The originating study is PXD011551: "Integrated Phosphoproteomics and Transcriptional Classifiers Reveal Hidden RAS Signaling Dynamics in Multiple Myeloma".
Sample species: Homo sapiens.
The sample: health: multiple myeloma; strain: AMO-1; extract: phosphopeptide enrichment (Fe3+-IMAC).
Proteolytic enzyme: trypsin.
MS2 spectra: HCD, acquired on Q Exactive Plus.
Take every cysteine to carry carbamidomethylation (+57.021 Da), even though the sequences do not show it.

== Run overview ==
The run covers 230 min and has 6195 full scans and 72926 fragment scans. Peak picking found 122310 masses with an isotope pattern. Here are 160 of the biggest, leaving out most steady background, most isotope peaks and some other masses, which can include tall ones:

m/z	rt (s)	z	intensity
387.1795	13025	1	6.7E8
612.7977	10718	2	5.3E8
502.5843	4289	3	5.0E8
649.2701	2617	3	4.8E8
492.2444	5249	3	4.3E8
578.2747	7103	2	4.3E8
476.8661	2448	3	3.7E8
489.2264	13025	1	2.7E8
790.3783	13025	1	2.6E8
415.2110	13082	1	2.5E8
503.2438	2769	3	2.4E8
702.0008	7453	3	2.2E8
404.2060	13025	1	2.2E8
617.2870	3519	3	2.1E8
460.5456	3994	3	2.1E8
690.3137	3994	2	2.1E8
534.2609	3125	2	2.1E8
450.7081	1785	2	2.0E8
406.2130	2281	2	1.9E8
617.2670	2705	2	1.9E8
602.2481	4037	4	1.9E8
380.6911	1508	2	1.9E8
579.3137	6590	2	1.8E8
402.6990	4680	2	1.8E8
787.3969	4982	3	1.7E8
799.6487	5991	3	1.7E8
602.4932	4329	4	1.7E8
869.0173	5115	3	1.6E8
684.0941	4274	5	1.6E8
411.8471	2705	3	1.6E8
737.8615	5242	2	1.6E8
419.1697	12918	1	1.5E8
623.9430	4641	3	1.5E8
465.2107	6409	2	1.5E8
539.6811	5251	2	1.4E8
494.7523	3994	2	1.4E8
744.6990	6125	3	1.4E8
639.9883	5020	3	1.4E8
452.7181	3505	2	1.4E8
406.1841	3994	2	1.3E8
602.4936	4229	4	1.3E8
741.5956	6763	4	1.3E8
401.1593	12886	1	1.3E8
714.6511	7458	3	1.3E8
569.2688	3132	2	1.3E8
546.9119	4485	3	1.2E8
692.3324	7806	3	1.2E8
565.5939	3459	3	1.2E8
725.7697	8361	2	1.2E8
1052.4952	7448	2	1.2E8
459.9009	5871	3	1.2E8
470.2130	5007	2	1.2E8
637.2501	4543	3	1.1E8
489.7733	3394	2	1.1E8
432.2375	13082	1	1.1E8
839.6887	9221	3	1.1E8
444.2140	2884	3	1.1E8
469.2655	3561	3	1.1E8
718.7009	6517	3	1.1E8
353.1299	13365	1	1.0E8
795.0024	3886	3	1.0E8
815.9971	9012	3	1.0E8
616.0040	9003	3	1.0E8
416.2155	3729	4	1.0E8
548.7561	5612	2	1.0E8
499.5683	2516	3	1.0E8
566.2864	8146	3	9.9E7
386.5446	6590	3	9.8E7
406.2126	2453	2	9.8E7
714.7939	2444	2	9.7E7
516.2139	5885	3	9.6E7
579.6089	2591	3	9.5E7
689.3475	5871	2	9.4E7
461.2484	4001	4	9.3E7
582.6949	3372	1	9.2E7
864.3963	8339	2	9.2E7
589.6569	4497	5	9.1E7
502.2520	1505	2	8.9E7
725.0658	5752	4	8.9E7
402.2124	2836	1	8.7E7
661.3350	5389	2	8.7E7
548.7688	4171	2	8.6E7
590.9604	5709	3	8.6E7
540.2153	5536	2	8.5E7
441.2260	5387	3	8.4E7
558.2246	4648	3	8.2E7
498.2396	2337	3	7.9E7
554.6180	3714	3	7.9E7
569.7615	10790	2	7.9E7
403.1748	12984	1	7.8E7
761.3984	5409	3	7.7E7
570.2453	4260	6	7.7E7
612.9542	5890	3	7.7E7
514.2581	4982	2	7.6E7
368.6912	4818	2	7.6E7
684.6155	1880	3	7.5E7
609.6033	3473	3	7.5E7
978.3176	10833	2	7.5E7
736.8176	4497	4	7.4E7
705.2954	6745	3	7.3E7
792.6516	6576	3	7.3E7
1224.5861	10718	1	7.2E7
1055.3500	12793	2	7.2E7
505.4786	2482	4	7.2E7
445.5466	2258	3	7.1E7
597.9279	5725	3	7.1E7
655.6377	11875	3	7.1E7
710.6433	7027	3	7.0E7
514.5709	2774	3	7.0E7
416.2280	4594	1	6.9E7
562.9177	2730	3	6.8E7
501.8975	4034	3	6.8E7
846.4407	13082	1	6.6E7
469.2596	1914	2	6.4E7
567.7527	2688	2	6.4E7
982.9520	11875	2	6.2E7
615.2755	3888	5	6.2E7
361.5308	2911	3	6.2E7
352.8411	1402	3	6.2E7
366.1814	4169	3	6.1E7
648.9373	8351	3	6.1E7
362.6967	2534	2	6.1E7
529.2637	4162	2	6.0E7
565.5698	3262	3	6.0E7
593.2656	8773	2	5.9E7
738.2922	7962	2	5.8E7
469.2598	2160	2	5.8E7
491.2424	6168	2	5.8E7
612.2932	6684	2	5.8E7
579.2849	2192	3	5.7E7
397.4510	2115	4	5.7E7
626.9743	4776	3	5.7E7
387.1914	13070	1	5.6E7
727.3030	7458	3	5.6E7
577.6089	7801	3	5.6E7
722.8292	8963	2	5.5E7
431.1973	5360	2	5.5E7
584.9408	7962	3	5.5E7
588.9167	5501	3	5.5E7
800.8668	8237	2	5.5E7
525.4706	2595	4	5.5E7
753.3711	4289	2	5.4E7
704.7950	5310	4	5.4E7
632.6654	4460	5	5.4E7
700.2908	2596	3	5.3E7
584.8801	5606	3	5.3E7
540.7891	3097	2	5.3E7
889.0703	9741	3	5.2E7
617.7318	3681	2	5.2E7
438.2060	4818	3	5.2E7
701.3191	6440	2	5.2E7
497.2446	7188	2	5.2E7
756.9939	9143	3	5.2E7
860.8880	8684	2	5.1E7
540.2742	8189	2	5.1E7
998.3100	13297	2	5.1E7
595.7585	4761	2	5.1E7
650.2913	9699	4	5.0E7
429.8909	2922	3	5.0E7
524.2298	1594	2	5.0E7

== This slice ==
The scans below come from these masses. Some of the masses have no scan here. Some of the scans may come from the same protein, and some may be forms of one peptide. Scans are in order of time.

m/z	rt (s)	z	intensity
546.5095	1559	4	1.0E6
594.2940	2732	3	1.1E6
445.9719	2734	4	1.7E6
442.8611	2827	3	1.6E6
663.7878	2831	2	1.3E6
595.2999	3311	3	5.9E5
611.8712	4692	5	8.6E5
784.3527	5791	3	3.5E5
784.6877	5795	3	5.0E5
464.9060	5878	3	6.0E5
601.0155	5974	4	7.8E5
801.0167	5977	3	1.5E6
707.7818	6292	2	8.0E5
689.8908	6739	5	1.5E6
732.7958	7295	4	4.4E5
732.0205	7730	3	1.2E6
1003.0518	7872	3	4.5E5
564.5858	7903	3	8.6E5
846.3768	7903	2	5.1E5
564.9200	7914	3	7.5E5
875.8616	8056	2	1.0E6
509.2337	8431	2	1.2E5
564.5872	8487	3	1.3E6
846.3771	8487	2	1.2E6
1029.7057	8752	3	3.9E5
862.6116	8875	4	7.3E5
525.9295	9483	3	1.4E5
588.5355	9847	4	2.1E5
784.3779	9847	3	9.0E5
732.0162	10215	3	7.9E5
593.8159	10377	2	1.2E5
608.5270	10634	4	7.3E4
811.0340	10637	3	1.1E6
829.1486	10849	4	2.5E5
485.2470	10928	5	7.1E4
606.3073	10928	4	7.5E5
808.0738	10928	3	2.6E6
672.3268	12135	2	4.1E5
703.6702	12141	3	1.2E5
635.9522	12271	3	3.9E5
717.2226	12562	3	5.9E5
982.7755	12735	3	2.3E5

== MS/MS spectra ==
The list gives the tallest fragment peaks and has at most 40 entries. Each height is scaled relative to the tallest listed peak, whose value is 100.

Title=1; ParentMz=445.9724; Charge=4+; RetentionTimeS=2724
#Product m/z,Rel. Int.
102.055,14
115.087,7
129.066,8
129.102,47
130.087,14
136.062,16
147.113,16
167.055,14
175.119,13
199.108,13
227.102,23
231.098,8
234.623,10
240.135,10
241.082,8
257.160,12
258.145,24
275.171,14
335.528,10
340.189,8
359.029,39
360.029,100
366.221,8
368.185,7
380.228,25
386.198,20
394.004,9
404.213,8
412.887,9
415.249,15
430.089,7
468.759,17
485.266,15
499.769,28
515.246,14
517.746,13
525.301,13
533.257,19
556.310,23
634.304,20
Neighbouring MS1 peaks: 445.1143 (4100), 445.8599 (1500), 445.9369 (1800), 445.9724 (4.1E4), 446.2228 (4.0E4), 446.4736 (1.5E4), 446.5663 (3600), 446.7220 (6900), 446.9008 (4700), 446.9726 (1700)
Assignment: KRMS(+79.97)PKPELTEEQK, almost certain
Peak identities: 102.055 is immonium E; 129.102 is y1-H2O; 130.087 is y1-NH3; 147.113 is y1; 257.160 is y2-H2O; 258.145 is y2-NH3; 275.171 is y2; 340.189 is PEL internal; 404.213 is y3; 468.759 is b8-H3PO4²⁺; 485.266 is b4-H3PO4; 515.246 is y4-H2O; 517.746 is b8²⁺; 525.301 is b9-H3PO4²⁺; 533.257 is y4; 634.304 is y5

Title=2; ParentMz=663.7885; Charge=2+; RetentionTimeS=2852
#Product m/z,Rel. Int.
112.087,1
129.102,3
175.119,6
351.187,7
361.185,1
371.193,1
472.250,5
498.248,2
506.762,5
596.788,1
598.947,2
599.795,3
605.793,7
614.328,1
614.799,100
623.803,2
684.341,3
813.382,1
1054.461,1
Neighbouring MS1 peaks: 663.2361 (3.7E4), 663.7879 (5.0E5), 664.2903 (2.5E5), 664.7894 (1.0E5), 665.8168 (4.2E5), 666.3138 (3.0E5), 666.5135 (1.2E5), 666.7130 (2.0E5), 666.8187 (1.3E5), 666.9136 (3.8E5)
Assignment: SES(+79.97)LESPRGER, highly likely / S(+79.97)ESLESPRGER, less likely
Peak identities for the first candidate: 112.087 is immonium R-NH3; 175.119 is y1; 351.187 is y6²⁺; 361.185 is y3; 472.250 is y8²⁺; 506.762 is y9-H3PO4²⁺; 614.799 is p-H3PO4²⁺; 684.341 is y6-NH3; 813.382 is y7-NH3

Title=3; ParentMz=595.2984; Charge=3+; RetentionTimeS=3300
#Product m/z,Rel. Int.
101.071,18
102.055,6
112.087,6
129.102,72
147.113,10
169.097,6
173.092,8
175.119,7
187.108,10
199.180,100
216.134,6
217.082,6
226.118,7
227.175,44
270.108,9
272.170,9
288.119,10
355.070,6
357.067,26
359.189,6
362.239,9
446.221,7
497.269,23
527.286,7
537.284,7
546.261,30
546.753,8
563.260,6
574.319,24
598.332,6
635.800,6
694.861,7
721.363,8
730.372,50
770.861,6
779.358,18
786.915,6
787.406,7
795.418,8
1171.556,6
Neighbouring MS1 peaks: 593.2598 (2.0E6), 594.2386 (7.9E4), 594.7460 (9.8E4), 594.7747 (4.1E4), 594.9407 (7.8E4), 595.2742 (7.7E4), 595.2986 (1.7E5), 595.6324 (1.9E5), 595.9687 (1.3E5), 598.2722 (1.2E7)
Assignment: ILATDVSSKNT(+79.97)PDSKK, about even / ILATDVSS(+79.97)KNTPDSKK, less likely / ILATDVS(+79.97)SKNTPDSKK, less likely
Peak identities for the first candidate: 129.102 is y1-H2O; 147.113 is y1; 169.097 is VS-H2O internal; 173.092 is AT internal; 187.108 is VS internal; 199.180 is a2; 216.134 is SK internal; 217.082 is TD internal; 227.175 is b2; 270.108 is ATD-H2O internal; 288.119 is ATD internal; 362.239 is y3; 537.284 is y10-H3PO4²⁺; 574.319 is y5; 635.800 is y11²⁺; 694.861 is y13-H3PO4²⁺; 730.372 is y14-H3PO4²⁺; 770.861 is y14-NH3²⁺; 779.358 is y14²⁺; 786.915 is y15-H3PO4²⁺; 787.406 is b8; 1171.556 is y10

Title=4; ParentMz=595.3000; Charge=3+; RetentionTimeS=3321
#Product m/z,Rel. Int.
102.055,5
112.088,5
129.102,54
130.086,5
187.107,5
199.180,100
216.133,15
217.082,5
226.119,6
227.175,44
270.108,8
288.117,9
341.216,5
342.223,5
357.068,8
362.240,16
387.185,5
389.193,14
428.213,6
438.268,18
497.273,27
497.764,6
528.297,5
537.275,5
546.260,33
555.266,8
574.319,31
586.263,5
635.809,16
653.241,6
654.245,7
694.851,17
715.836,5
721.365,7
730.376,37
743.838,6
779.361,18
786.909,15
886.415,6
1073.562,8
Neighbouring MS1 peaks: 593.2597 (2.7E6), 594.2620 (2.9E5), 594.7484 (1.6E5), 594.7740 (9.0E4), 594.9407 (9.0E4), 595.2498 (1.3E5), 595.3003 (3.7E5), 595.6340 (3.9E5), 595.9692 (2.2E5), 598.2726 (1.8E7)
Assignment: ILATDVSSKNT(+79.97)PDSKK, about even / ILATDVSS(+79.97)KNTPDSKK, less likely / ILATDVS(+79.97)SKNTPDSKK, less likely
Peak identities for the first candidate: 129.102 is y1-H2O; 130.086 is y1-NH3; 187.107 is VS internal; 199.180 is a2; 216.133 is SK internal; 217.082 is TD internal; 227.175 is b2; 270.108 is ATD-H2O internal; 288.117 is ATD internal; 362.240 is y3; 387.185 is ATDV internal; 428.213 is PDSK internal; 574.319 is y5; 635.809 is y11²⁺; 694.851 is y13-H3PO4²⁺; 730.376 is y14-H3PO4²⁺; 743.838 is y13²⁺; 779.361 is y14²⁺; 786.909 is y15-H3PO4²⁺; 1073.562 is y10-H3PO4

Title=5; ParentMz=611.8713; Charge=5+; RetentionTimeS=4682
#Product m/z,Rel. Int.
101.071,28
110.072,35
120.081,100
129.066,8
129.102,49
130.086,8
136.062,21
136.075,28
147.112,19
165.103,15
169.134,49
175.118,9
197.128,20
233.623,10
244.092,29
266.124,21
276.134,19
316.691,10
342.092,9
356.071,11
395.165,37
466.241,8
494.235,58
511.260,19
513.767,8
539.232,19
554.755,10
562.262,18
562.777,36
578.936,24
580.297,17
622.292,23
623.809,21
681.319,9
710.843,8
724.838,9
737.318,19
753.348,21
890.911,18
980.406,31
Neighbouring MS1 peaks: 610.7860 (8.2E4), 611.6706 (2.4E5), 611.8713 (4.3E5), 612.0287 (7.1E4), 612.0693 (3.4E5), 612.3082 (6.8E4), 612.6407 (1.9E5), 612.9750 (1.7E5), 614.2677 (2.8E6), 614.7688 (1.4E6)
Assignment: HQEVQDQDPVFQGSDSSGYQS(+79.97)DHKKK at M+1, about even / HQEVQDQDPVFQGSDSS(+79.97)GYQSDHKKK at M+1, about even / HQEVQDQDPVFQGSDS(+79.97)SGYQSDHKKK at M+1, less likely
Peak identities for the first candidate: 101.071 is immonium Q; 110.072 is immonium H; 120.081 is immonium F; 129.102 is y1-H2O; 130.086 is y1-NH3; 136.075 is immonium Y; 147.112 is y1; 169.134 is PV-CO internal; 197.128 is PV internal; 244.092 is QD internal; 266.124 is b2; 276.134 is FQ internal; 395.165 is b3; 466.241 is a4; 494.235 is b4; 539.232 is b9²⁺; 580.297 is y10-H3PO4²⁺; 622.292 is b5; 623.809 is y11-H3PO4²⁺; 681.319 is y12-H3PO4²⁺; 724.838 is y13-H3PO4²⁺; 737.318 is b6; 753.348 is y14-H3PO4²⁺; 890.911 is y16-H3PO4²⁺; 980.406 is b8

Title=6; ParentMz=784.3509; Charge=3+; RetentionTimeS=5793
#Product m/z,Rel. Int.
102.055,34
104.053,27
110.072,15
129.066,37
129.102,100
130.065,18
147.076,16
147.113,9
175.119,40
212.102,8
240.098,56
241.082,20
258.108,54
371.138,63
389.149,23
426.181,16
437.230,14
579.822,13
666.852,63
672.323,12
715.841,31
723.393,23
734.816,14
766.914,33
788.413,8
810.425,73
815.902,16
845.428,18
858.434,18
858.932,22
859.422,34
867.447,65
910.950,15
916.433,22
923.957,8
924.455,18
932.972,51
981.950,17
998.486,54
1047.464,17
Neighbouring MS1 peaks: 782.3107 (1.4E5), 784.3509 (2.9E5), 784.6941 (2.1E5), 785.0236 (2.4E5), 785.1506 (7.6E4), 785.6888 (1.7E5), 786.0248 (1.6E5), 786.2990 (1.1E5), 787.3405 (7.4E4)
Assignment: EQMMNSSISSGS(+79.97)GSLRTSQKR, less likely / EQMMNSSISSGSGSLRTS(+79.97)QKR, less likely / EQMMNSSISSGSGS(+79.97)LRTSQKR, less likely / EQMMNSSISSGSGSLRT(+79.97)SQKR, less likely
Peak identities for the first candidate: 102.055 is a1; 104.053 is immonium M; 175.119 is y1; 240.098 is b2-H2O; 241.082 is b2-NH3; 258.108 is b2; 371.138 is b3-H2O; 389.149 is b3; 579.822 is y11-H3PO4²⁺; 666.852 is y13-H3PO4²⁺; 672.323 is y12²⁺; 715.841 is y13²⁺; 723.393 is y14-H3PO4²⁺; 766.914 is y15-H3PO4²⁺; 810.425 is y16-H3PO4²⁺; 815.902 is y15²⁺; 859.422 is y16²⁺; 867.447 is y17-H3PO4²⁺; 916.433 is y17²⁺; 932.972 is y18-H3PO4²⁺; 981.950 is y18²⁺; 998.486 is y19-H3PO4²⁺; 1047.464 is y19²⁺

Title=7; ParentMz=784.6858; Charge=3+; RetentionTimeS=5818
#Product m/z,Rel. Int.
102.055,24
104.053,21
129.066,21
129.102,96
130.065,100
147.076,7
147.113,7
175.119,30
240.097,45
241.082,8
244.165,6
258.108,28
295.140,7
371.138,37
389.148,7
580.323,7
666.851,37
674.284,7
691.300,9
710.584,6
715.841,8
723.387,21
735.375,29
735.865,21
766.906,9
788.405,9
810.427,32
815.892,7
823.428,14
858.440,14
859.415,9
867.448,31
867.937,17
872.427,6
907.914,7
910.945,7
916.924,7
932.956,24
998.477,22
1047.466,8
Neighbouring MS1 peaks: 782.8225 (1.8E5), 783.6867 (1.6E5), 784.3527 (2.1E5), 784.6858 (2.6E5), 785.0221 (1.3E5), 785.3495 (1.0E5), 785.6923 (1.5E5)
Assignment: EQMMNSSIS(+79.97)SGSGSLRTSQKR at M+1, less likely / EQMMNSSISSGSGSLRTS(+79.97)QKR at M+1, less likely / EQMMNSSISS(+79.97)GSGSLRTSQKR at M+1, less likely / EQMMNSSISSGSGS(+79.97)LRTSQKR at M+1, less likely
Peak identities for the first candidate: 102.055 is a1; 104.053 is immonium M; 175.119 is y1; 240.097 is b2-H2O; 241.082 is b2-NH3; 258.108 is b2; 371.138 is b3-H2O; 389.148 is b3; 580.323 is y11-NH3²⁺; 666.851 is y13-H3PO4²⁺; 715.841 is y13²⁺; 723.387 is y14-H3PO4²⁺; 766.906 is y15-H3PO4²⁺; 810.427 is y16-H3PO4²⁺; 815.892 is y15²⁺; 859.415 is y16²⁺; 867.448 is y17-H3PO4²⁺; 907.914 is y17-NH3²⁺; 932.956 is y18-H3PO4²⁺; 998.477 is y19-H3PO4²⁺; 1047.466 is y19²⁺

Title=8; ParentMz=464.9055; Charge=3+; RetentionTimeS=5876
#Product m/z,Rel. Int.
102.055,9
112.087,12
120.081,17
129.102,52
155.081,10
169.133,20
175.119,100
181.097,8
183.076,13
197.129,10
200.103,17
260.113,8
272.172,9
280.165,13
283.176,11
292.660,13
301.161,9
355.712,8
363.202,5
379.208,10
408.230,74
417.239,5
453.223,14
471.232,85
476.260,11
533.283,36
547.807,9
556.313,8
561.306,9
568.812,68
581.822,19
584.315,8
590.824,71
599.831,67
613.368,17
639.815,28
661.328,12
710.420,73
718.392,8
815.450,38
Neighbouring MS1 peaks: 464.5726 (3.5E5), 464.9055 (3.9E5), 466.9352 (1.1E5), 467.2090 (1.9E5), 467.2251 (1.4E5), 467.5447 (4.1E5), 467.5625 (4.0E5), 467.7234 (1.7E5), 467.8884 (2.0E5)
Assignment: AQT(+79.97)PVPGKGPFGR at M+1, highly likely
Peak identities: 112.087 is immonium R-NH3; 120.081 is immonium F; 175.119 is y1; 183.076 is b2-NH3; 200.103 is b2; 283.176 is PGK internal; 379.208 is y3; 408.230 is y8²⁺; 476.260 is y4; 533.283 is y5; 547.807 is y11-H3PO4²⁺; 584.315 is PGKGPF internal; 718.392 is y7; 815.450 is y8

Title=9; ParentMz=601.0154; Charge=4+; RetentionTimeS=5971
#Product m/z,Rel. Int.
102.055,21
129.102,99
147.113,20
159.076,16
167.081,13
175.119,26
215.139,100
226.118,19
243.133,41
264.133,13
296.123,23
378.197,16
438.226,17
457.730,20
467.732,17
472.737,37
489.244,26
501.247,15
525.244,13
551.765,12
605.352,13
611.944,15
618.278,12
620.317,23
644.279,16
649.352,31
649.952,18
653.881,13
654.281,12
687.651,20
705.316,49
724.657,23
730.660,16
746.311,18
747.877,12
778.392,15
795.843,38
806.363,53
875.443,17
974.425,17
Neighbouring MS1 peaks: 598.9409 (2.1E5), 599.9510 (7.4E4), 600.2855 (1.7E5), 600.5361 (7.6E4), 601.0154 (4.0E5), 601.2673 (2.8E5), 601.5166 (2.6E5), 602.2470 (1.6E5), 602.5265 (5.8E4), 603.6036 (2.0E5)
Assignment: IEIDNKVS(+79.97)DEEDKTSEGQER, almost certain
Peak identities: 102.055 is immonium E; 175.119 is y1; 215.139 is a2; 243.133 is b2; 467.732 is y8²⁺; 489.244 is y4; 525.244 is y9²⁺; 618.278 is y5; 644.279 is y16³⁺; 654.281 is y11²⁺; 705.316 is y6; 746.311 is y13-H3PO4²⁺; 795.843 is y14-H3PO4²⁺; 806.363 is y7; 974.425 is y17-H3PO4²⁺

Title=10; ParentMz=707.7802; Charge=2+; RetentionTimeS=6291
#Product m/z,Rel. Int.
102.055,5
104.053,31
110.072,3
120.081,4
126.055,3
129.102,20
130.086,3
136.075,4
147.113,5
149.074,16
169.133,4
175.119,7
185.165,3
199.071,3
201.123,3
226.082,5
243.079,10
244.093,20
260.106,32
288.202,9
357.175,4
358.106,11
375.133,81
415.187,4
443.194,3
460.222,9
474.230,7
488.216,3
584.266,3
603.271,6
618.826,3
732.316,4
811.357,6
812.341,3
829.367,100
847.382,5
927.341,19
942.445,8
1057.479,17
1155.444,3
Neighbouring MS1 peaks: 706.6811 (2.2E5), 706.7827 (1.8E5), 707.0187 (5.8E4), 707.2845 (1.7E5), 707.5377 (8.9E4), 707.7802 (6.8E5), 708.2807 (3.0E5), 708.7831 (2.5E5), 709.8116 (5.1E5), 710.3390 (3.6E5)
Assignment: MQDIPEETES(+79.97)R, about even / MQDIPEET(+79.97)ESR, less likely
Peak identities for the first candidate: 102.055 is immonium E; 104.053 is immonium M; 175.119 is y1; 243.079 is b2-NH3; 244.093 is QD internal; 260.106 is b2; 357.175 is QDI internal; 358.106 is b3-NH3; 375.133 is b3; 415.187 is y7-H3PO4²⁺; 460.222 is a4; 474.230 is y4-H3PO4; 488.216 is b4; 603.271 is y5-H3PO4; 732.316 is y6-H3PO4; 829.367 is y7-H3PO4; 927.341 is y7; 942.445 is y8-H3PO4; 1057.479 is y9-H3PO4; 1155.444 is y9

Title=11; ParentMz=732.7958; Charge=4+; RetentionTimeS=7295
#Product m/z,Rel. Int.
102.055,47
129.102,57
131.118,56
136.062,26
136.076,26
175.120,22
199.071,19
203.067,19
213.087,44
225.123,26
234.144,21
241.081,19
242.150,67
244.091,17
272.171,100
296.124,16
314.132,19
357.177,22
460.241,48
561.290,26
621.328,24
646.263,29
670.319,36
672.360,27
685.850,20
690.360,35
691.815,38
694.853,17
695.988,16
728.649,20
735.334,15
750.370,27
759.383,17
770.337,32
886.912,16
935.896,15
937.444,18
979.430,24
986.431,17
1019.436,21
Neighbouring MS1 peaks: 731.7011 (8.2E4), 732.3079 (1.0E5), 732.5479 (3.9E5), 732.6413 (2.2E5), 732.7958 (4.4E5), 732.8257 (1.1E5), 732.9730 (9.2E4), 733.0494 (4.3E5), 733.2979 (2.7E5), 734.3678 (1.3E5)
Assignment: LQDSSDPDTGSEEEGS(+79.97)SRLSPPHS(+79.97)PR at M+1, less likely / LQDSSDPDTGS(+79.97)EEEGSSRLSPPHS(+79.97)PR at M+1, less likely / LQDSSDPDTGSEEEGSS(+79.97)RLSPPHS(+79.97)PR at M+1, less likely / LQDSSDPDTGSEEEGSSRLS(+79.97)PPHS(+79.97)PR at M+1, less likely
Peak identities for the first candidate: 102.055 is immonium E; 175.120 is y1; 225.123 is b2-NH3; 242.150 is b2; 272.171 is y2; 357.177 is b3; 646.263 is b6; 670.319 is y12-H3PO4²⁺; 672.360 is y6-H3PO4; 759.383 is y7-H3PO4; 770.337 is y6; 935.896 is y17-H3PO4²⁺; 986.431 is y18-H3PO4²⁺

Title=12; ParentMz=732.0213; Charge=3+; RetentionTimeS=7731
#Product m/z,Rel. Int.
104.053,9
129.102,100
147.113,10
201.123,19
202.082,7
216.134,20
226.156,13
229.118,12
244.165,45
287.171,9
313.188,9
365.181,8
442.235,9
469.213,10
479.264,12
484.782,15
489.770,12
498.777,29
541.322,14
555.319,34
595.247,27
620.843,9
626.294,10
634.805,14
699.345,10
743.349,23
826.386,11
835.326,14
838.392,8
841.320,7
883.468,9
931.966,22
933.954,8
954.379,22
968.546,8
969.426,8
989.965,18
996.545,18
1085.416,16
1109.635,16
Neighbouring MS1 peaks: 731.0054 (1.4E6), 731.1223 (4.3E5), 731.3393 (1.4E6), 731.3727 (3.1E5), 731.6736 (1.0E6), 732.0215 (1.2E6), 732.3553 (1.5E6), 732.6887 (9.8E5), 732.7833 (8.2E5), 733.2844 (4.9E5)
Assignment: SKSERPPTILMTEEPSS(+79.97)PK, highly likely
Peak identities: 104.053 is immonium M; 129.102 is y1-H2O; 147.113 is y1; 216.134 is b2; 226.156 is y2-H2O; 244.165 is y2; 313.188 is y3-H3PO4; 442.235 is b8²⁺; 489.770 is b9-H2O²⁺; 498.777 is b9²⁺; 555.319 is b10²⁺; 595.247 is y5; 620.843 is b11²⁺; 835.326 is y7-H2O; 883.468 is b8; 954.379 is y8; 968.546 is a9; 989.965 is y17²⁺; 996.545 is b9; 1085.416 is y9; 1109.635 is b10

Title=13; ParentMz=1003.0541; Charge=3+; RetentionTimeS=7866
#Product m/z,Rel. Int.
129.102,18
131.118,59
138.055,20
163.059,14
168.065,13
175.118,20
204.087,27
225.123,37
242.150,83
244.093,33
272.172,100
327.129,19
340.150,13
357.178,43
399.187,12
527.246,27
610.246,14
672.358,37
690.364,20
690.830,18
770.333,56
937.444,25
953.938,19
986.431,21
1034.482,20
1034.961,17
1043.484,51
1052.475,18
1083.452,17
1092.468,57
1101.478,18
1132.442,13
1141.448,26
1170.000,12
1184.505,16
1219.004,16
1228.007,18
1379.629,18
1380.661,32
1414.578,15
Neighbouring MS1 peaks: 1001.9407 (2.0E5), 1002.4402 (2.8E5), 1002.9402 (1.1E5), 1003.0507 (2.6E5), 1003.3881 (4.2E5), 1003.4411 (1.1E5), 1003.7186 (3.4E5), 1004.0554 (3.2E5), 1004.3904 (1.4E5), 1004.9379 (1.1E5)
Assignment: LQDSS(+79.97)DPDTGSEEEGSSRLS(+79.97)PPHS(+79.97)PR, less likely / LQDS(+79.97)SDPDTGSEEEGSSRLS(+79.97)PPHS(+79.97)PR, less likely / LQDSS(+79.97)DPDTGS(+79.97)EEEGSSRLSPPHS(+79.97)PR, less likely
Peak identities for the first candidate: 175.118 is y1; 225.123 is b2-NH3; 242.150 is b2; 244.093 is QD internal; 272.172 is y2; 340.150 is b3-NH3; 357.178 is b3; 672.358 is y6-H3PO4; 770.333 is y6; 986.431 is y18-H3PO4²⁺; 1092.468 is y20-H3PO4²⁺; 1132.442 is y20-H2O²⁺; 1141.448 is y20²⁺

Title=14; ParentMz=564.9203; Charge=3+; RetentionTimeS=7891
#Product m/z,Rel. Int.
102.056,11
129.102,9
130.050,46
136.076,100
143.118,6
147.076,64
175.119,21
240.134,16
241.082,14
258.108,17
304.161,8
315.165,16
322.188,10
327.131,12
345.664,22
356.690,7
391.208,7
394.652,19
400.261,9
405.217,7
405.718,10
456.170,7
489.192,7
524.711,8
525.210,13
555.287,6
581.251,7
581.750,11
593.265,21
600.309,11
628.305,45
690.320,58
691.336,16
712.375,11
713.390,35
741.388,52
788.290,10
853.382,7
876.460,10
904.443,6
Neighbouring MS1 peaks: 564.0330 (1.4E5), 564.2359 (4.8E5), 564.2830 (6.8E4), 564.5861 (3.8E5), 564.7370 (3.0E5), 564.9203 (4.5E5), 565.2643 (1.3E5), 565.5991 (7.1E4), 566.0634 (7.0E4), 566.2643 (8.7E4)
Assignment: ERPSSAIYPSDS(+79.97)FR at M+1, highly likely / ERPSSAIYPS(+79.97)DSFR at M+1, less likely
Peak identities for the first candidate: 102.056 is a1; 136.076 is immonium Y; 175.119 is y1; 322.188 is y2; 345.664 is y6-H3PO4²⁺; 391.208 is y3-H3PO4; 394.652 is y6²⁺; 489.192 is y3; 593.265 is y5-H3PO4; 600.309 is a6; 628.305 is b6; 690.320 is y6-H3PO4; 713.390 is a7; 741.388 is b7; 788.290 is y6; 853.382 is y7-H3PO4; 876.460 is a8; 904.443 is b8

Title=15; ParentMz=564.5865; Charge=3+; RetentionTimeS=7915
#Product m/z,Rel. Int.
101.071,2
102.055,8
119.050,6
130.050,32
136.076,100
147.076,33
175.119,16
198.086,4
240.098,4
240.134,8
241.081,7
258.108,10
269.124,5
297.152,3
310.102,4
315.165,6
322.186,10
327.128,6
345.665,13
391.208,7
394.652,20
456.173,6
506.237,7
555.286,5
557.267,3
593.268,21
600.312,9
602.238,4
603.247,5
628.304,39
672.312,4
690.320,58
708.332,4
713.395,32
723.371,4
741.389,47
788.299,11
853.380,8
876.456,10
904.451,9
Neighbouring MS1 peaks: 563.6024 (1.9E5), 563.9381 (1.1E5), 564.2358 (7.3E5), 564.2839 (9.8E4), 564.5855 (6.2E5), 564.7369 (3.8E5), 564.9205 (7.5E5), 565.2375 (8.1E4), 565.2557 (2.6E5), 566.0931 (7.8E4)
Assignment: ERPSSAIYPSDS(+79.97)FR, highly likely / ERPSSAIYPS(+79.97)DSFR, less likely
Peak identities for the first candidate: 102.055 is a1; 136.076 is immonium Y; 175.119 is y1; 269.124 is b2-NH3; 322.186 is y2; 345.665 is y6-H3PO4²⁺; 391.208 is y3-H3PO4; 394.652 is y6²⁺; 506.237 is y4-H3PO4; 557.267 is b5; 593.268 is y5-H3PO4; 600.312 is a6; 603.247 is y10-NH3²⁺; 628.304 is b6; 690.320 is y6-H3PO4; 713.395 is a7; 723.371 is b7-H2O; 741.389 is b7; 788.299 is y6; 853.380 is y7-H3PO4; 876.456 is a8; 904.451 is b8

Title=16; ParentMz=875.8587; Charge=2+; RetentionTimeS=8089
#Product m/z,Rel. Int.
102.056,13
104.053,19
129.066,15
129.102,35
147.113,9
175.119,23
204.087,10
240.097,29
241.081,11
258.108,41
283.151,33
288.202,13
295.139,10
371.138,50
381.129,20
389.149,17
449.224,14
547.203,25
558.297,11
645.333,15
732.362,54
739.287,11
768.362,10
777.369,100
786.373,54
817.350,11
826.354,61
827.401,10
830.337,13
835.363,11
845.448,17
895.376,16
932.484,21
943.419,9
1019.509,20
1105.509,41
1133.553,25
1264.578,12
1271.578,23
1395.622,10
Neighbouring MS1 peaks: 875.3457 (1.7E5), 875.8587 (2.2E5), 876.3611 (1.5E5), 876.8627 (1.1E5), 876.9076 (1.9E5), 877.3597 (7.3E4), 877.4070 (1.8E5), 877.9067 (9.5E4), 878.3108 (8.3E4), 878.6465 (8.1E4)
Assignment: EQMMNSSISSGSGS(+79.97)LR, about even / EQMMNSSISSGS(+79.97)GSLR, less likely / EQMMNSSISS(+79.97)GSGSLR, less likely
Peak identities for the first candidate: 102.056 is a1; 104.053 is immonium M; 175.119 is y1; 240.097 is b2-H2O; 241.081 is b2-NH3; 258.108 is b2; 288.202 is y2; 371.138 is b3-H2O; 389.149 is b3; 558.297 is y6-H3PO4; 645.333 is y7-H3PO4; 732.362 is y8-H3PO4; 830.337 is y8; 845.448 is y9-H3PO4; 932.484 is y10-H3PO4; 943.419 is y9; 1019.509 is y11-H3PO4; 1133.553 is y12-H3PO4; 1395.622 is y14-H3PO4

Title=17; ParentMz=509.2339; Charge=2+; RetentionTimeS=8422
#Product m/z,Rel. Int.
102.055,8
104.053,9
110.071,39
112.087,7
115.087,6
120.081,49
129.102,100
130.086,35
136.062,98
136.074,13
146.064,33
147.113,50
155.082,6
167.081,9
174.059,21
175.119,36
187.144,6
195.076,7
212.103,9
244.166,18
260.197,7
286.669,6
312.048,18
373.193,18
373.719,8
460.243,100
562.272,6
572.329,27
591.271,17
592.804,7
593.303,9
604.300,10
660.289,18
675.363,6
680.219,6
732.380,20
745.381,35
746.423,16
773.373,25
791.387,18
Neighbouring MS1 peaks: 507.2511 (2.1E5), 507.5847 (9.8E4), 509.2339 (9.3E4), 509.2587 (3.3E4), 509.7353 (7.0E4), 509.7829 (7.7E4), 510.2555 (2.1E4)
Assignment: (+42.01)-MFRNS(+79.97)LK, almost certain
Peak identities: 104.053 is immonium M; 112.087 is immonium R-NH3; 120.081 is immonium F; 129.102 is y1-H2O; 130.086 is y1-NH3; 146.064 is a1; 147.113 is y1; 174.059 is b1; 260.197 is y2; 373.719 is y6-H3PO4²⁺; 460.243 is p-H3PO4²⁺; 591.271 is b4; 660.289 is b5-H3PO4; 746.423 is y6-H3PO4; 773.373 is b6-H3PO4

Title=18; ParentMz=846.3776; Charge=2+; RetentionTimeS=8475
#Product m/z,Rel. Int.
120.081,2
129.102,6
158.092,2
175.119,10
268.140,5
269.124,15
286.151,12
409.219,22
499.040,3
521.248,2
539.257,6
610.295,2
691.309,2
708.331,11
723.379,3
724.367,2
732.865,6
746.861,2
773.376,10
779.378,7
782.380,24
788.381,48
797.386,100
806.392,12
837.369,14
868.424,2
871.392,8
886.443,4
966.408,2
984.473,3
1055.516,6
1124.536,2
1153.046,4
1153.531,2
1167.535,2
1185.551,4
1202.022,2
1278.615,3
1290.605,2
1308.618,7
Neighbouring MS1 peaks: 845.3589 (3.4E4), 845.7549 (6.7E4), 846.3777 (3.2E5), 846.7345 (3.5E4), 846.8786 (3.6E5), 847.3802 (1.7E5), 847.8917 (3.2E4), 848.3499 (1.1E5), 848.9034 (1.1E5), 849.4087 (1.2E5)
Assignment: ERPSS(+79.97)AIYPSDSFR, highly likely / ERPS(+79.97)SAIYPSDSFR, less likely
Peak identities for the first candidate: 120.081 is immonium F; 158.092 is y1-NH3; 175.119 is y1; 268.140 is b2-H2O; 269.124 is b2-NH3; 286.151 is b2; 409.219 is y3; 539.257 is b5-H3PO4; 610.295 is b6-H3PO4; 691.309 is y6-NH3; 708.331 is y6; 723.379 is b7-H3PO4; 732.865 is y13-H3PO4²⁺; 797.386 is p-H3PO4²⁺; 837.369 is p-H2O²⁺; 871.392 is y7; 886.443 is b8-H3PO4; 966.408 is b8-H2O; 984.473 is y8; 1055.516 is y9; 1124.536 is y10-H3PO4; 1185.551 is b11-H3PO4; 1308.618 is y12-H3PO4

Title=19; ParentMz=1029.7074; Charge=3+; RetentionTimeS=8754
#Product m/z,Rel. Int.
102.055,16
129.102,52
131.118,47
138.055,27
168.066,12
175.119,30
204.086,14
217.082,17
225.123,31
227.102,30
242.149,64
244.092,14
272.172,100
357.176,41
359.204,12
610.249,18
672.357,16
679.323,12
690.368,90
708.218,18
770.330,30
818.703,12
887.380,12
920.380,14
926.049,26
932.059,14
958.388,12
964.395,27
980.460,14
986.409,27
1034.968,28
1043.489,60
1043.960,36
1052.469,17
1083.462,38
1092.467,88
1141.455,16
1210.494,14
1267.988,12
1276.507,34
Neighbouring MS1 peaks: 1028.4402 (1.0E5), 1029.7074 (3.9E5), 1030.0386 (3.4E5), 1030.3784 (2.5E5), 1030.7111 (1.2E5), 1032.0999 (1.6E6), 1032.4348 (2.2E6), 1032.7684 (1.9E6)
Assignment: LQDS(+79.97)S(+79.97)DPDTGS(+79.97)EEEGSSRLS(+79.97)PPHSPR, less likely / LQDS(+79.97)S(+79.97)DPDT(+79.97)GSEEEGSSRLS(+79.97)PPHSPR, less likely / LQDS(+79.97)S(+79.97)DPDTGS(+79.97)EEEGSSRLSPPHS(+79.97)PR, less likely
Peak identities for the first candidate: 102.055 is immonium E; 175.119 is y1; 217.082 is DT internal; 225.123 is b2-NH3; 242.149 is b2; 244.092 is QD internal; 272.172 is y2; 357.176 is b3; 359.204 is y3; 672.357 is y6-H2O; 679.323 is y12²⁺; 690.368 is y6; 708.218 is b6-H3PO4; 1092.467 is y20-H3PO4²⁺; 1141.455 is y20²⁺

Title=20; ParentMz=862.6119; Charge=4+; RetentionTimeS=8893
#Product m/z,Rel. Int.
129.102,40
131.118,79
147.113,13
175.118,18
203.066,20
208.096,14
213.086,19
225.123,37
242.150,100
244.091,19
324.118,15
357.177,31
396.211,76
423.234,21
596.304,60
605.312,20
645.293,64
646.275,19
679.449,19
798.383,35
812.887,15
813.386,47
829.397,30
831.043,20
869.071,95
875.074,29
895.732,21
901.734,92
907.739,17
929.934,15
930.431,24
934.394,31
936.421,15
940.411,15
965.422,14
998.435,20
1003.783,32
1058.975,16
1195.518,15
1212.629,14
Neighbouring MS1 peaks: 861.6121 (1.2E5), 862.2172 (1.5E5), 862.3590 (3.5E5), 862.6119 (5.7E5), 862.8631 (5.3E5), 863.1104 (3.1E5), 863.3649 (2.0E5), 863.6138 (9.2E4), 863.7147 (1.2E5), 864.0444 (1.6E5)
Assignment: LQDSSDPDTGSEEEGSSRLS(+79.97)PPHS(+79.97)PRDFTR at M+1, about even / LQDSSDPDTGSEEEGS(+79.97)SRLSPPHS(+79.97)PRDFTR at M+1, less likely / LQDSSDPDTGSEEEGSS(+79.97)RLSPPHS(+79.97)PRDFTR at M+1, less likely
Peak identities for the first candidate: 175.118 is y1; 225.123 is b2-NH3; 242.150 is b2; 357.177 is b3; 396.211 is y6²⁺; 423.234 is y3; 596.304 is y10-H3PO4²⁺; 645.293 is y10²⁺; 929.934 is y16-H3PO4²⁺; 930.431 is y16-H3PO4²⁺ iso1; 934.394 is y24³⁺; 940.411 is y7-H2O; 1058.975 is y18-H3PO4²⁺; 1195.518 is y21-H3PO4²⁺

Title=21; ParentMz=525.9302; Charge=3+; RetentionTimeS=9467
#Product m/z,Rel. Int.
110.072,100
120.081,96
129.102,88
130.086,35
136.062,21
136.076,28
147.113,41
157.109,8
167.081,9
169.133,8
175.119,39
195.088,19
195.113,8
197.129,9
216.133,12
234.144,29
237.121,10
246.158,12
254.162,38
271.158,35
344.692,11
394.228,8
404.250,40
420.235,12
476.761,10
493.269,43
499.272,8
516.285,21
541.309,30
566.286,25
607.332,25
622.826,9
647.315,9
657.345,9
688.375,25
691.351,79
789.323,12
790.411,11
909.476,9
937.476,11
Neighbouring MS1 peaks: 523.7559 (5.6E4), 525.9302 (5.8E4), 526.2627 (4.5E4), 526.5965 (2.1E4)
Assignment: RPPS(+79.97)VGDVFHGISK, almost certain
Peak identities: 110.072 is immonium H; 120.081 is immonium F; 129.102 is y1-H2O; 130.086 is y1-NH3; 147.113 is y1; 195.088 is HG internal; 195.113 is PP internal; 216.133 is y2-H2O; 234.144 is y2; 254.162 is b2; 271.158 is y5²⁺; 344.692 is y6²⁺; 394.228 is y7²⁺; 404.250 is y4; 420.235 is b4-H3PO4; 493.269 is p-H3PO4³⁺; 541.309 is y5; 566.286 is b11-H3PO4²⁺; 622.826 is b12-H3PO4²⁺; 688.375 is y6; 691.351 is b7-H3PO4; 789.323 is b7; 790.411 is b8-H3PO4

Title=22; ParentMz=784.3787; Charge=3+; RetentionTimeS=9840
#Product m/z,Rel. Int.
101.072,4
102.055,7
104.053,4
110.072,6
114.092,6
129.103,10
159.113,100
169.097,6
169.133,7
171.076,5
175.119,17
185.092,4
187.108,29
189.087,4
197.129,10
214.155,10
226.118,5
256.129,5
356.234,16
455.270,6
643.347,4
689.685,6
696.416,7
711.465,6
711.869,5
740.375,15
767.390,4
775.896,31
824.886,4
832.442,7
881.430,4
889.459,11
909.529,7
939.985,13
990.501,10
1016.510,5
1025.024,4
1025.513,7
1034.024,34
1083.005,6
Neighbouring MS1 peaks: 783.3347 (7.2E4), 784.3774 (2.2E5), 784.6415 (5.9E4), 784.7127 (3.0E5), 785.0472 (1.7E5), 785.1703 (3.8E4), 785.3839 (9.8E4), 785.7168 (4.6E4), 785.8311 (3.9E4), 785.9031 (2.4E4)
Assignment: SVSTTNIAGHFNDES(+79.97)PLGLRR, almost certain
Peak identities: 102.055 is immonium E; 110.072 is immonium H; 159.113 is a2; 169.097 is b2-H2O; 171.076 is ST-H2O internal; 175.119 is y1; 187.108 is b2; 189.087 is ST internal; 256.129 is b3-H2O; 356.234 is y6²⁺; 455.270 is y8-H3PO4²⁺; 711.465 is y6; 711.869 is y12-H3PO4²⁺; 740.375 is y13-H3PO4²⁺; 775.896 is y14-H3PO4²⁺; 824.886 is y14²⁺; 832.442 is y15-H3PO4²⁺; 881.430 is y15²⁺; 889.459 is y16-H3PO4²⁺; 909.529 is y8-H3PO4; 939.985 is y17-H3PO4²⁺; 990.501 is y18-H3PO4²⁺; 1034.024 is y19-H3PO4²⁺; 1083.005 is y19²⁺

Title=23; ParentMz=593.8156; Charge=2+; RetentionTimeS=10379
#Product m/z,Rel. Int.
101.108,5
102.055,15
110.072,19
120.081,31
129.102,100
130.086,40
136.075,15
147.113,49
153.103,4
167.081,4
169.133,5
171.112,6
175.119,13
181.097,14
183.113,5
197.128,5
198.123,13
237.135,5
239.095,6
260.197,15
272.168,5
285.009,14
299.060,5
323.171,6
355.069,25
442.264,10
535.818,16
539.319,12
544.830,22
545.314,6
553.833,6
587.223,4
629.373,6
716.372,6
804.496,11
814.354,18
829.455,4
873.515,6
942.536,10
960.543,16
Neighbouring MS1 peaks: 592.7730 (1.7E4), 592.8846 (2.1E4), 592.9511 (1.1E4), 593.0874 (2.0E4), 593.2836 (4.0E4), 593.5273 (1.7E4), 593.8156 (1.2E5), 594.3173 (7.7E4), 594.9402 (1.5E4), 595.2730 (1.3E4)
Assignment: KSS(+79.97)GFLNLIK, more likely than not / KS(+79.97)SGFLNLIK, less likely
Peak identities for the first candidate: 101.108 is a1; 120.081 is immonium F; 129.102 is y1-H2O; 130.086 is y1-NH3; 147.113 is y1; 198.123 is b2-H2O; 260.197 is y2; 544.830 is p-H3PO4²⁺; 587.223 is b5; 716.372 is b7-H3PO4; 804.496 is y7; 814.354 is b7; 829.455 is b8-H3PO4; 873.515 is y8-H3PO4; 942.536 is b9-H3PO4; 960.543 is y9-H3PO4

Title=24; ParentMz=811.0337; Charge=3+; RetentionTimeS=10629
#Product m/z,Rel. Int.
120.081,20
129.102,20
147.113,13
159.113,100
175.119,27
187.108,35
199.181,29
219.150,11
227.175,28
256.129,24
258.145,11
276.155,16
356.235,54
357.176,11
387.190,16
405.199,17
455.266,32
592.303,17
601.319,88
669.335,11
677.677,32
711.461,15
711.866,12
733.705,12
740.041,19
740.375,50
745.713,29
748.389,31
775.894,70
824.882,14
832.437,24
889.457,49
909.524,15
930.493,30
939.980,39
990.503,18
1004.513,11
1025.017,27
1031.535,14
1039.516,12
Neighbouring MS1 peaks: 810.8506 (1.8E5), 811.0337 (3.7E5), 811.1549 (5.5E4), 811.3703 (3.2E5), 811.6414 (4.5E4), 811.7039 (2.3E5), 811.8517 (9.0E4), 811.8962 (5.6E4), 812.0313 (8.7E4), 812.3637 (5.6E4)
Against scan 22, this peptide measures about 79.96 Da heavier. Recurring here: scan 22's b2, y1, y6, y6²⁺ and y14²⁺.
Assignment: SVS(+79.97)TTNIAGHFNDES(+79.97)PLGLRR, highly likely / S(+79.97)VSTTNIAGHFNDES(+79.97)PLGLRR, less likely
Peak identities for the first candidate: 120.081 is immonium F; 159.113 is a2; 175.119 is y1; 187.108 is b2; 256.129 is b3-H3PO4; 356.235 is y6²⁺; 357.176 is b4-H3PO4; 455.266 is y8-H3PO4²⁺; 711.461 is y6; 711.866 is y12-H3PO4²⁺; 740.375 is y13-H3PO4²⁺; 775.894 is y14-H3PO4²⁺; 824.882 is y14²⁺; 832.437 is y15-H3PO4²⁺; 889.457 is y16-H3PO4²⁺; 909.524 is y8-H3PO4; 939.980 is y17-H3PO4²⁺; 990.503 is y18-H3PO4²⁺

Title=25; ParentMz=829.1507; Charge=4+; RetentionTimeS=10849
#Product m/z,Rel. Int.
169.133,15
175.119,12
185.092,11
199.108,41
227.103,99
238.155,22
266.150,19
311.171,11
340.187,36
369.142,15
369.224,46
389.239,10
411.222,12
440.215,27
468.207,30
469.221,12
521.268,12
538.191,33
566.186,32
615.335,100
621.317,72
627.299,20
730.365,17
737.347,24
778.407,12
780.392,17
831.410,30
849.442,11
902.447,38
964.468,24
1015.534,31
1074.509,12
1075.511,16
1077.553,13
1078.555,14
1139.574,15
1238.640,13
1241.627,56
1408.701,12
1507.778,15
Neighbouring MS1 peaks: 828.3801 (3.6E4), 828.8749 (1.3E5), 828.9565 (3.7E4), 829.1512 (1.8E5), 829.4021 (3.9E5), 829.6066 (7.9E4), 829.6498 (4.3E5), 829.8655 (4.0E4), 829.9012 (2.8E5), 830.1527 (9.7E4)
Assignment: SDS(+79.97)PVPTAPTSGGPKPSTASAVPELATDPELEK, more likely than not / S(+79.97)DSPVPTAPTSGGPKPSTASAVPELATDPELEK, less likely
Peak identities for the first candidate: 185.092 is PS internal; 199.108 is PT internal; 227.103 is PE internal; 340.187 is PEL internal; 369.142 is b4-H3PO4; 389.239 is y3; 411.222 is PELA internal; 468.207 is b5-H3PO4; 538.191 is a5; 566.186 is b5; 615.335 is y5; 621.317 is y11²⁺; 627.299 is PELATD internal; 730.365 is y6; 737.347 is b8-H3PO4; 831.410 is y7; 902.447 is y8; 1015.534 is y9; 1241.627 is y11

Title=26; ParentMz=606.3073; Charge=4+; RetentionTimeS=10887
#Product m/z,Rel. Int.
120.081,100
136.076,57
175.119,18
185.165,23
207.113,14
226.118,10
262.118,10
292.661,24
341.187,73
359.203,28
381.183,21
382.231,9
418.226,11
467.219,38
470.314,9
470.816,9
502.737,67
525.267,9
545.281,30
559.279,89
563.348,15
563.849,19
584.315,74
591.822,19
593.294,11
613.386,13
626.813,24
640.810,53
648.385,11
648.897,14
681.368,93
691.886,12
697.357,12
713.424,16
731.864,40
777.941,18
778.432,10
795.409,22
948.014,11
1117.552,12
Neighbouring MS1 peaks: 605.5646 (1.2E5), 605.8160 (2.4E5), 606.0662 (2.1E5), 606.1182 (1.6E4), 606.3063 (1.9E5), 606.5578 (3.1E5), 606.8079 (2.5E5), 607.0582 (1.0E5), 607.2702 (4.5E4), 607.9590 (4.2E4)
Assignment: RRS(+79.97)LPAGDALYLSFNPPQPSR, almost certain
Peak identities: 120.081 is immonium F; 136.076 is immonium Y; 175.119 is y1; 226.118 is PQ internal; 262.118 is FN internal; 292.661 is y5²⁺; 341.187 is y6²⁺; 359.203 is y3; 382.231 is b3-H3PO4; 418.226 is b8-H3PO4²⁺; 467.219 is b8²⁺; 502.737 is b9²⁺; 525.267 is PAGDAL internal; 559.279 is b10²⁺; 584.315 is y5; 591.822 is b11-H3PO4²⁺; 593.294 is b4; 640.810 is b11²⁺; 681.368 is y6; 691.886 is b13-H3PO4²⁺; 697.357 is b12²⁺; 731.864 is b13-H2O²⁺; 795.409 is y7; 1117.552 is b10

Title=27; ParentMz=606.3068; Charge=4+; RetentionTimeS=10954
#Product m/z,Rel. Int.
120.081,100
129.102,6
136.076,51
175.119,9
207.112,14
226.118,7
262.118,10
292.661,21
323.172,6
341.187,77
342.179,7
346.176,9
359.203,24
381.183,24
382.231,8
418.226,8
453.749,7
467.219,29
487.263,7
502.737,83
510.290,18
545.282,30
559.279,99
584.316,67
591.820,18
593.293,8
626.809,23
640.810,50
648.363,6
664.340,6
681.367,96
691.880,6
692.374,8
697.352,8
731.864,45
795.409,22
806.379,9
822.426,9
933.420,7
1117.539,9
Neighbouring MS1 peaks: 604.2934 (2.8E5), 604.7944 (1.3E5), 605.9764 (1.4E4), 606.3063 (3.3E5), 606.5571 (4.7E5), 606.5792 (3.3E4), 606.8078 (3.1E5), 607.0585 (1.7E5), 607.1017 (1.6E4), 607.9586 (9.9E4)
Same precursor as scan 26. Shared peaks include that scan's b12²⁺, y1, y3, y5, y5²⁺, y6, y6²⁺ and y7.
Assignment: RRS(+79.97)LPAGDALYLSFNPPQPSR, almost certain
Peak identities: 120.081 is immonium F; 136.076 is immonium Y; 175.119 is y1; 226.118 is PQ internal; 262.118 is FN internal; 292.661 is y5²⁺; 323.172 is PPQ internal; 341.187 is y6²⁺; 342.179 is y3-NH3; 359.203 is y3; 382.231 is b3-H3PO4; 418.226 is b8-H3PO4²⁺; 453.749 is b9-H3PO4²⁺; 467.219 is b8²⁺; 487.263 is y4; 502.737 is b9²⁺; 510.290 is b10-H3PO4²⁺; 559.279 is b10²⁺; 584.316 is y5; 591.820 is b11-H3PO4²⁺; 593.293 is b4; 640.810 is b11²⁺; 648.363 is b12-H3PO4²⁺; 664.340 is y6-NH3; 681.367 is y6; 691.880 is b13-H3PO4²⁺; 697.352 is b12²⁺; 731.864 is b13-H2O²⁺; 795.409 is y7

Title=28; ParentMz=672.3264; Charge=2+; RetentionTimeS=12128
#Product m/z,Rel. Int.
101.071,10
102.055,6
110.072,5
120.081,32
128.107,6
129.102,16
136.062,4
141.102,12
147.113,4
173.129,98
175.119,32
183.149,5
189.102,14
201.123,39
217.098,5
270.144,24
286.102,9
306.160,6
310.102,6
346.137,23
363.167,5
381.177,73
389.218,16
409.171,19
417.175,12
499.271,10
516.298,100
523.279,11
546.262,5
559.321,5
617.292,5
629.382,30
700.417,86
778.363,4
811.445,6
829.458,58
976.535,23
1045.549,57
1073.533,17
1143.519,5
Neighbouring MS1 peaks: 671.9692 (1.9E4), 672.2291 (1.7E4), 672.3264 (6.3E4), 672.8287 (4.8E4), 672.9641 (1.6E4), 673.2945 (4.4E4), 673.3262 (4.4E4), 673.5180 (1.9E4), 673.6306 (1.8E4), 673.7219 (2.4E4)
Assignment: TVS(+79.97)FEALPIMR, almost certain
Peak identities: 102.055 is immonium E; 120.081 is immonium F; 173.129 is a2; 175.119 is y1; 201.123 is b2; 270.144 is b3-H3PO4; 306.160 is y2; 499.271 is y4-NH3; 516.298 is y4; 523.279 is y9-H3PO4²⁺; 546.262 is b5-H3PO4; 617.292 is b6-H3PO4; 629.382 is y5; 700.417 is y6; 811.445 is y7-H2O; 829.458 is y7; 976.535 is y8; 1045.549 is y9-H3PO4; 1143.519 is y9

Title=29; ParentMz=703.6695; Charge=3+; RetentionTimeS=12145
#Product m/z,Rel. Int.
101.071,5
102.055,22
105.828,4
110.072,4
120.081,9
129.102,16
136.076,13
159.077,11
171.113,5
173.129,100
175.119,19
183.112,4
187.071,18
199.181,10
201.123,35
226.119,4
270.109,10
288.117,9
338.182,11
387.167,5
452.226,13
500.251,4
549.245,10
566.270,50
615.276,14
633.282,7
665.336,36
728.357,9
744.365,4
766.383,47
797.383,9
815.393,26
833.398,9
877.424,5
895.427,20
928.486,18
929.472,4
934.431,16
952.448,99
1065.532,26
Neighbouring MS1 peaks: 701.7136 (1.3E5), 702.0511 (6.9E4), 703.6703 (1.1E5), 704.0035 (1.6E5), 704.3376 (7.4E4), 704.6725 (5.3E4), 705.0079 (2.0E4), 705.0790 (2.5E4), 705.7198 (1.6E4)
Assignment: TVLDTS(+79.97)YALIGETVNNYR, about even / TVLDT(+79.97)SYALIGETVNNYR, less likely
Peak identities for the first candidate: 102.055 is immonium E; 136.076 is immonium Y; 159.077 is GE-CO internal; 171.113 is IG internal; 173.129 is a2; 175.119 is y1; 183.112 is b2-H2O; 187.071 is GE internal; 201.123 is b2; 270.109 is GET-H2O internal; 288.117 is GET internal; 338.182 is y2; 452.226 is y3; 549.245 is y4-NH3; 566.270 is y4; 665.336 is y5; 766.383 is y6; 833.398 is b8-H3PO4; 877.424 is y7-H2O; 895.427 is y7; 934.431 is y8-H2O; 952.448 is y8; 1065.532 is y9

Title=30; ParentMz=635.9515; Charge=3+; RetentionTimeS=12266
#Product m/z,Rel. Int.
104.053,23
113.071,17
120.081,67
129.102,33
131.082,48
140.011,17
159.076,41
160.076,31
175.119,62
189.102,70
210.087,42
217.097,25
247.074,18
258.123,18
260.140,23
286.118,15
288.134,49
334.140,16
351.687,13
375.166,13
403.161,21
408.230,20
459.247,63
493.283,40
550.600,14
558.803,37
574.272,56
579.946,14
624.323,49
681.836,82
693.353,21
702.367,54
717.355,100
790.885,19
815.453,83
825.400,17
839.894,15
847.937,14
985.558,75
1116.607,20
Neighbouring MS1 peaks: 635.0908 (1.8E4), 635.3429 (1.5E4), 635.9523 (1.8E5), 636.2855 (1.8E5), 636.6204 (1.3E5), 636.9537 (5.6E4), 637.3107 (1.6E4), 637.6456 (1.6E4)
Assignment: ASS(+79.97)FADMMGILKDFHR, almost certain
Peak identities: 104.053 is immonium M; 120.081 is immonium F; 131.082 is a2; 159.076 is b2; 175.119 is y1; 247.074 is DM internal; 334.140 is FAD internal; 351.687 is y5²⁺; 375.166 is b4-H3PO4; 408.230 is y6²⁺; 459.247 is y3; 493.283 is y8²⁺; 558.803 is y9²⁺; 574.272 is y4; 624.323 is y10²⁺; 681.836 is y11²⁺; 702.367 is y5; 717.355 is y12²⁺; 790.885 is y13²⁺; 815.453 is y6; 825.400 is y14-H3PO4²⁺; 985.558 is y8; 1116.607 is y9

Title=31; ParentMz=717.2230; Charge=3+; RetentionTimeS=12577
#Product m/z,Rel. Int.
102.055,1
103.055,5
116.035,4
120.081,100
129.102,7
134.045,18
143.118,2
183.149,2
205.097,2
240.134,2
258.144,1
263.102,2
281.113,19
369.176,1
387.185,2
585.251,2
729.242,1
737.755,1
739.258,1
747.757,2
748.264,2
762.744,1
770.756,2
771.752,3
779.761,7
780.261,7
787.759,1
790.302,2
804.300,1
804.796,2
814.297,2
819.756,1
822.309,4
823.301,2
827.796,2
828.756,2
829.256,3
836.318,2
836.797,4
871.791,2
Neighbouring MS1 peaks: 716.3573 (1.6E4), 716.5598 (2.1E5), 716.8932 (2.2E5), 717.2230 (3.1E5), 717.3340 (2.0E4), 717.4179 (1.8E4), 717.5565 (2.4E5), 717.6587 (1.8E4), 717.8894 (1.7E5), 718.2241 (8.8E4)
Assignment: unassigned

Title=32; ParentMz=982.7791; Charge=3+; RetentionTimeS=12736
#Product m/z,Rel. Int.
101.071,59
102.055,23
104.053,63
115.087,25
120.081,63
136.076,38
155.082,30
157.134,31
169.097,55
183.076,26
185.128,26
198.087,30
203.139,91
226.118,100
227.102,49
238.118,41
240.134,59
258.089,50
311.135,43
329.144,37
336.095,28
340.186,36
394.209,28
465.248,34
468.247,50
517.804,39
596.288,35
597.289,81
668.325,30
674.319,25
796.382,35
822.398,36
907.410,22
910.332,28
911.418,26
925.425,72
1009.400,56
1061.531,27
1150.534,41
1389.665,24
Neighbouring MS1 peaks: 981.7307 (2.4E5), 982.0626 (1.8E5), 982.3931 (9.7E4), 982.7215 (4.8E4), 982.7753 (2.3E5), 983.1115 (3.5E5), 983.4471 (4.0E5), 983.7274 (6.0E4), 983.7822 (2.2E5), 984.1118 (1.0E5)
Assignment: EAQPELQEPQPAAPGT(+79.97)PGGFSEVMGSALA, less likely / EAQPELQEPQPAAPGTPGGFS(+79.97)EVMGSALA, less likely / EAQPELQEPQPAAPGTPGGFSEVMGS(+79.97)ALA, less likely
Peak identities for the first candidate: 101.071 is immonium Q; 102.055 is a1; 104.053 is immonium M; 120.081 is immonium F; 183.076 is b2-H2O; 185.128 is y2-H2O; 203.139 is y2; 226.118 is APG internal; 240.134 is PAA internal; 311.135 is b3-H2O; 329.144 is b3; 336.095 is PGT(+79.97) internal; 340.186 is PEL internal; 394.209 is PQPA internal; 465.248 is PQPAA internal; 468.247 is QPEL internal; 597.289 is PELQE internal; 668.325 is b6; 796.382 is b7; 907.410 is b8-H2O; 925.425 is b8; 1150.534 is b10; 1389.665 is b13

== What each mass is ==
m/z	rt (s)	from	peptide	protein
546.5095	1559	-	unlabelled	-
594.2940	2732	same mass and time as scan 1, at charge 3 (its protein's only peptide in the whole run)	KRMS(+79.97)PKPELTEEQK	CETN2 (rests on one peptide)
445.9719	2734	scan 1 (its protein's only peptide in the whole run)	KRMS(+79.97)PKPELTEEQK	CETN2 (rests on one peptide)
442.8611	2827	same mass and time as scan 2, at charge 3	SES(+79.97)LESPRGER (site uncertain)	ARHGEF2
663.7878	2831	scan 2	SES(+79.97)LESPRGER (site uncertain)	ARHGEF2
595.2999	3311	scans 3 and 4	ILATDVSSKNT(+79.97)PDSKK (site uncertain)	CENPC
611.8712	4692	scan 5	HQEVQDQDPVFQGSDSSGYQS(+79.97)DHKKK at M+1 (site uncertain)	POLR1F
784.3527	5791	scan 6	EQMMNSSISSGS(+79.97)GSLRTSQKR (site uncertain)	DLG1
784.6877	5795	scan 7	EQMMNSSIS(+79.97)SGSGSLRTSQKR at M+1 (only a guess)	DLG1, if the peptide is right
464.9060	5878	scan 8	AQT(+79.97)PVPGKGPFGR at M+1	ARHGEF2
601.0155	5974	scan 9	IEIDNKVS(+79.97)DEEDKTSEGQER	CENPC
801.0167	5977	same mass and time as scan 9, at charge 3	IEIDNKVS(+79.97)DEEDKTSEGQER	CENPC
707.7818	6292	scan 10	MQDIPEETES(+79.97)R (site uncertain)	ARHGEF2
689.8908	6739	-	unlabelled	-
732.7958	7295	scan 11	LQDSSDPDTGSEEEGS(+79.97)SRLSPPHS(+79.97)PR at M+1 (only a guess)	ARHGEF2, if the peptide is right
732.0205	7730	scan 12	SKSERPPTILMTEEPSS(+79.97)PK	CARMIL1
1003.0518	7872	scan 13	LQDSS(+79.97)DPDTGSEEEGSSRLS(+79.97)PPHS(+79.97)PR (only a guess)	ARHGEF2, if the peptide is right
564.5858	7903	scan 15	ERPSSAIYPSDS(+79.97)FR (site uncertain)	ARHGEF2
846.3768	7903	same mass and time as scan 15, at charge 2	ERPSSAIYPSDS(+79.97)FR (site uncertain)	ARHGEF2
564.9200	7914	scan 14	ERPSSAIYPSDS(+79.97)FR at M+1 (site uncertain)	ARHGEF2
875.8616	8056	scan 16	EQMMNSSISSGSGS(+79.97)LR (site uncertain)	DLG1
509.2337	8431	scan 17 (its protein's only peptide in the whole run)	(+42.01)-MFRNS(+79.97)LK	TANC2 (rests on one peptide)
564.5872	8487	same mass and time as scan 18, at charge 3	ERPSS(+79.97)AIYPSDSFR (site uncertain)	ARHGEF2
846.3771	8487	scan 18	ERPSS(+79.97)AIYPSDSFR (site uncertain)	ARHGEF2
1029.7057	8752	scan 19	LQDS(+79.97)S(+79.97)DPDTGS(+79.97)EEEGSSRLS(+79.97)PPHSPR (only a guess)	ARHGEF2, if the peptide is right
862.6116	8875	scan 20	LQDSSDPDTGSEEEGSSRLS(+79.97)PPHS(+79.97)PRDFTR at M+1 (site uncertain)	ARHGEF2
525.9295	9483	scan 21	RPPS(+79.97)VGDVFHGISK	FAM193A
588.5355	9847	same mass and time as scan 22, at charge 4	SVSTTNIAGHFNDES(+79.97)PLGLRR	ARHGEF2
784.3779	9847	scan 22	SVSTTNIAGHFNDES(+79.97)PLGLRR	ARHGEF2
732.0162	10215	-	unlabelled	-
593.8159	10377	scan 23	KSS(+79.97)GFLNLIK (site uncertain)	CARMIL1
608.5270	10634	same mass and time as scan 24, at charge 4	SVS(+79.97)TTNIAGHFNDES(+79.97)PLGLRR (site uncertain)	ARHGEF2
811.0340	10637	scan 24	SVS(+79.97)TTNIAGHFNDES(+79.97)PLGLRR (site uncertain)	ARHGEF2
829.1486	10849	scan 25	SDS(+79.97)PVPTAPTSGGPKPSTASAVPELATDPELEK (site uncertain)	METTL3
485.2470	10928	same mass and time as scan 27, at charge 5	RRS(+79.97)LPAGDALYLSFNPPQPSR	ARHGEF2
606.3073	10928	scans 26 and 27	RRS(+79.97)LPAGDALYLSFNPPQPSR	ARHGEF2
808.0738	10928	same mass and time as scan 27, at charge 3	RRS(+79.97)LPAGDALYLSFNPPQPSR	ARHGEF2
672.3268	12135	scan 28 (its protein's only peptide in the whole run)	TVS(+79.97)FEALPIMR	ANKRD28 (rests on one peptide)
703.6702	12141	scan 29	TVLDTS(+79.97)YALIGETVNNYR (site uncertain)	CENPC
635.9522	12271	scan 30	ASS(+79.97)FADMMGILKDFHR	MTFR1L
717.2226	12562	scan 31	unlabelled	-
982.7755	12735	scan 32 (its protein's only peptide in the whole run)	EAQPELQEPQPAAPGT(+79.97)PGGFSEVMGSALA (site uncertain)	DUS1L (rests on one peptide)

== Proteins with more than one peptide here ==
- Scans 2, 8, 10, 14, 15, 18, 20, 22, 24, 26 and 27: 7 peptides of Rho guanine nucleotide exchange factor 2 (ARHGEF2, Q92974). These scans cover residues 118-131, 149-169, 453-465, 643-653, 884-904 and 937-977 of its 986 residues. Scans 11, 13 and 19 may belong here too.
- Scans 3, 4, 9 and 29: 3 peptides of Centromere protein C (CENPC, Q03188). These scans cover residues 120-135, 218-237 and 379-396 of its 943 residues.
- Scans 6 and 16: 2 peptides of Disks large homolog 1 (DLG1, Q12959). These scans cover residues 562-582 of its 904 residues. Scan 7 may belong here too.
- Scans 12 and 23: 2 peptides of F-actin-uncapping protein LRRC16A (CARMIL1, Q5VZK9). These scans cover residues 1066-1075 and 1078-1096 of its 1371 residues.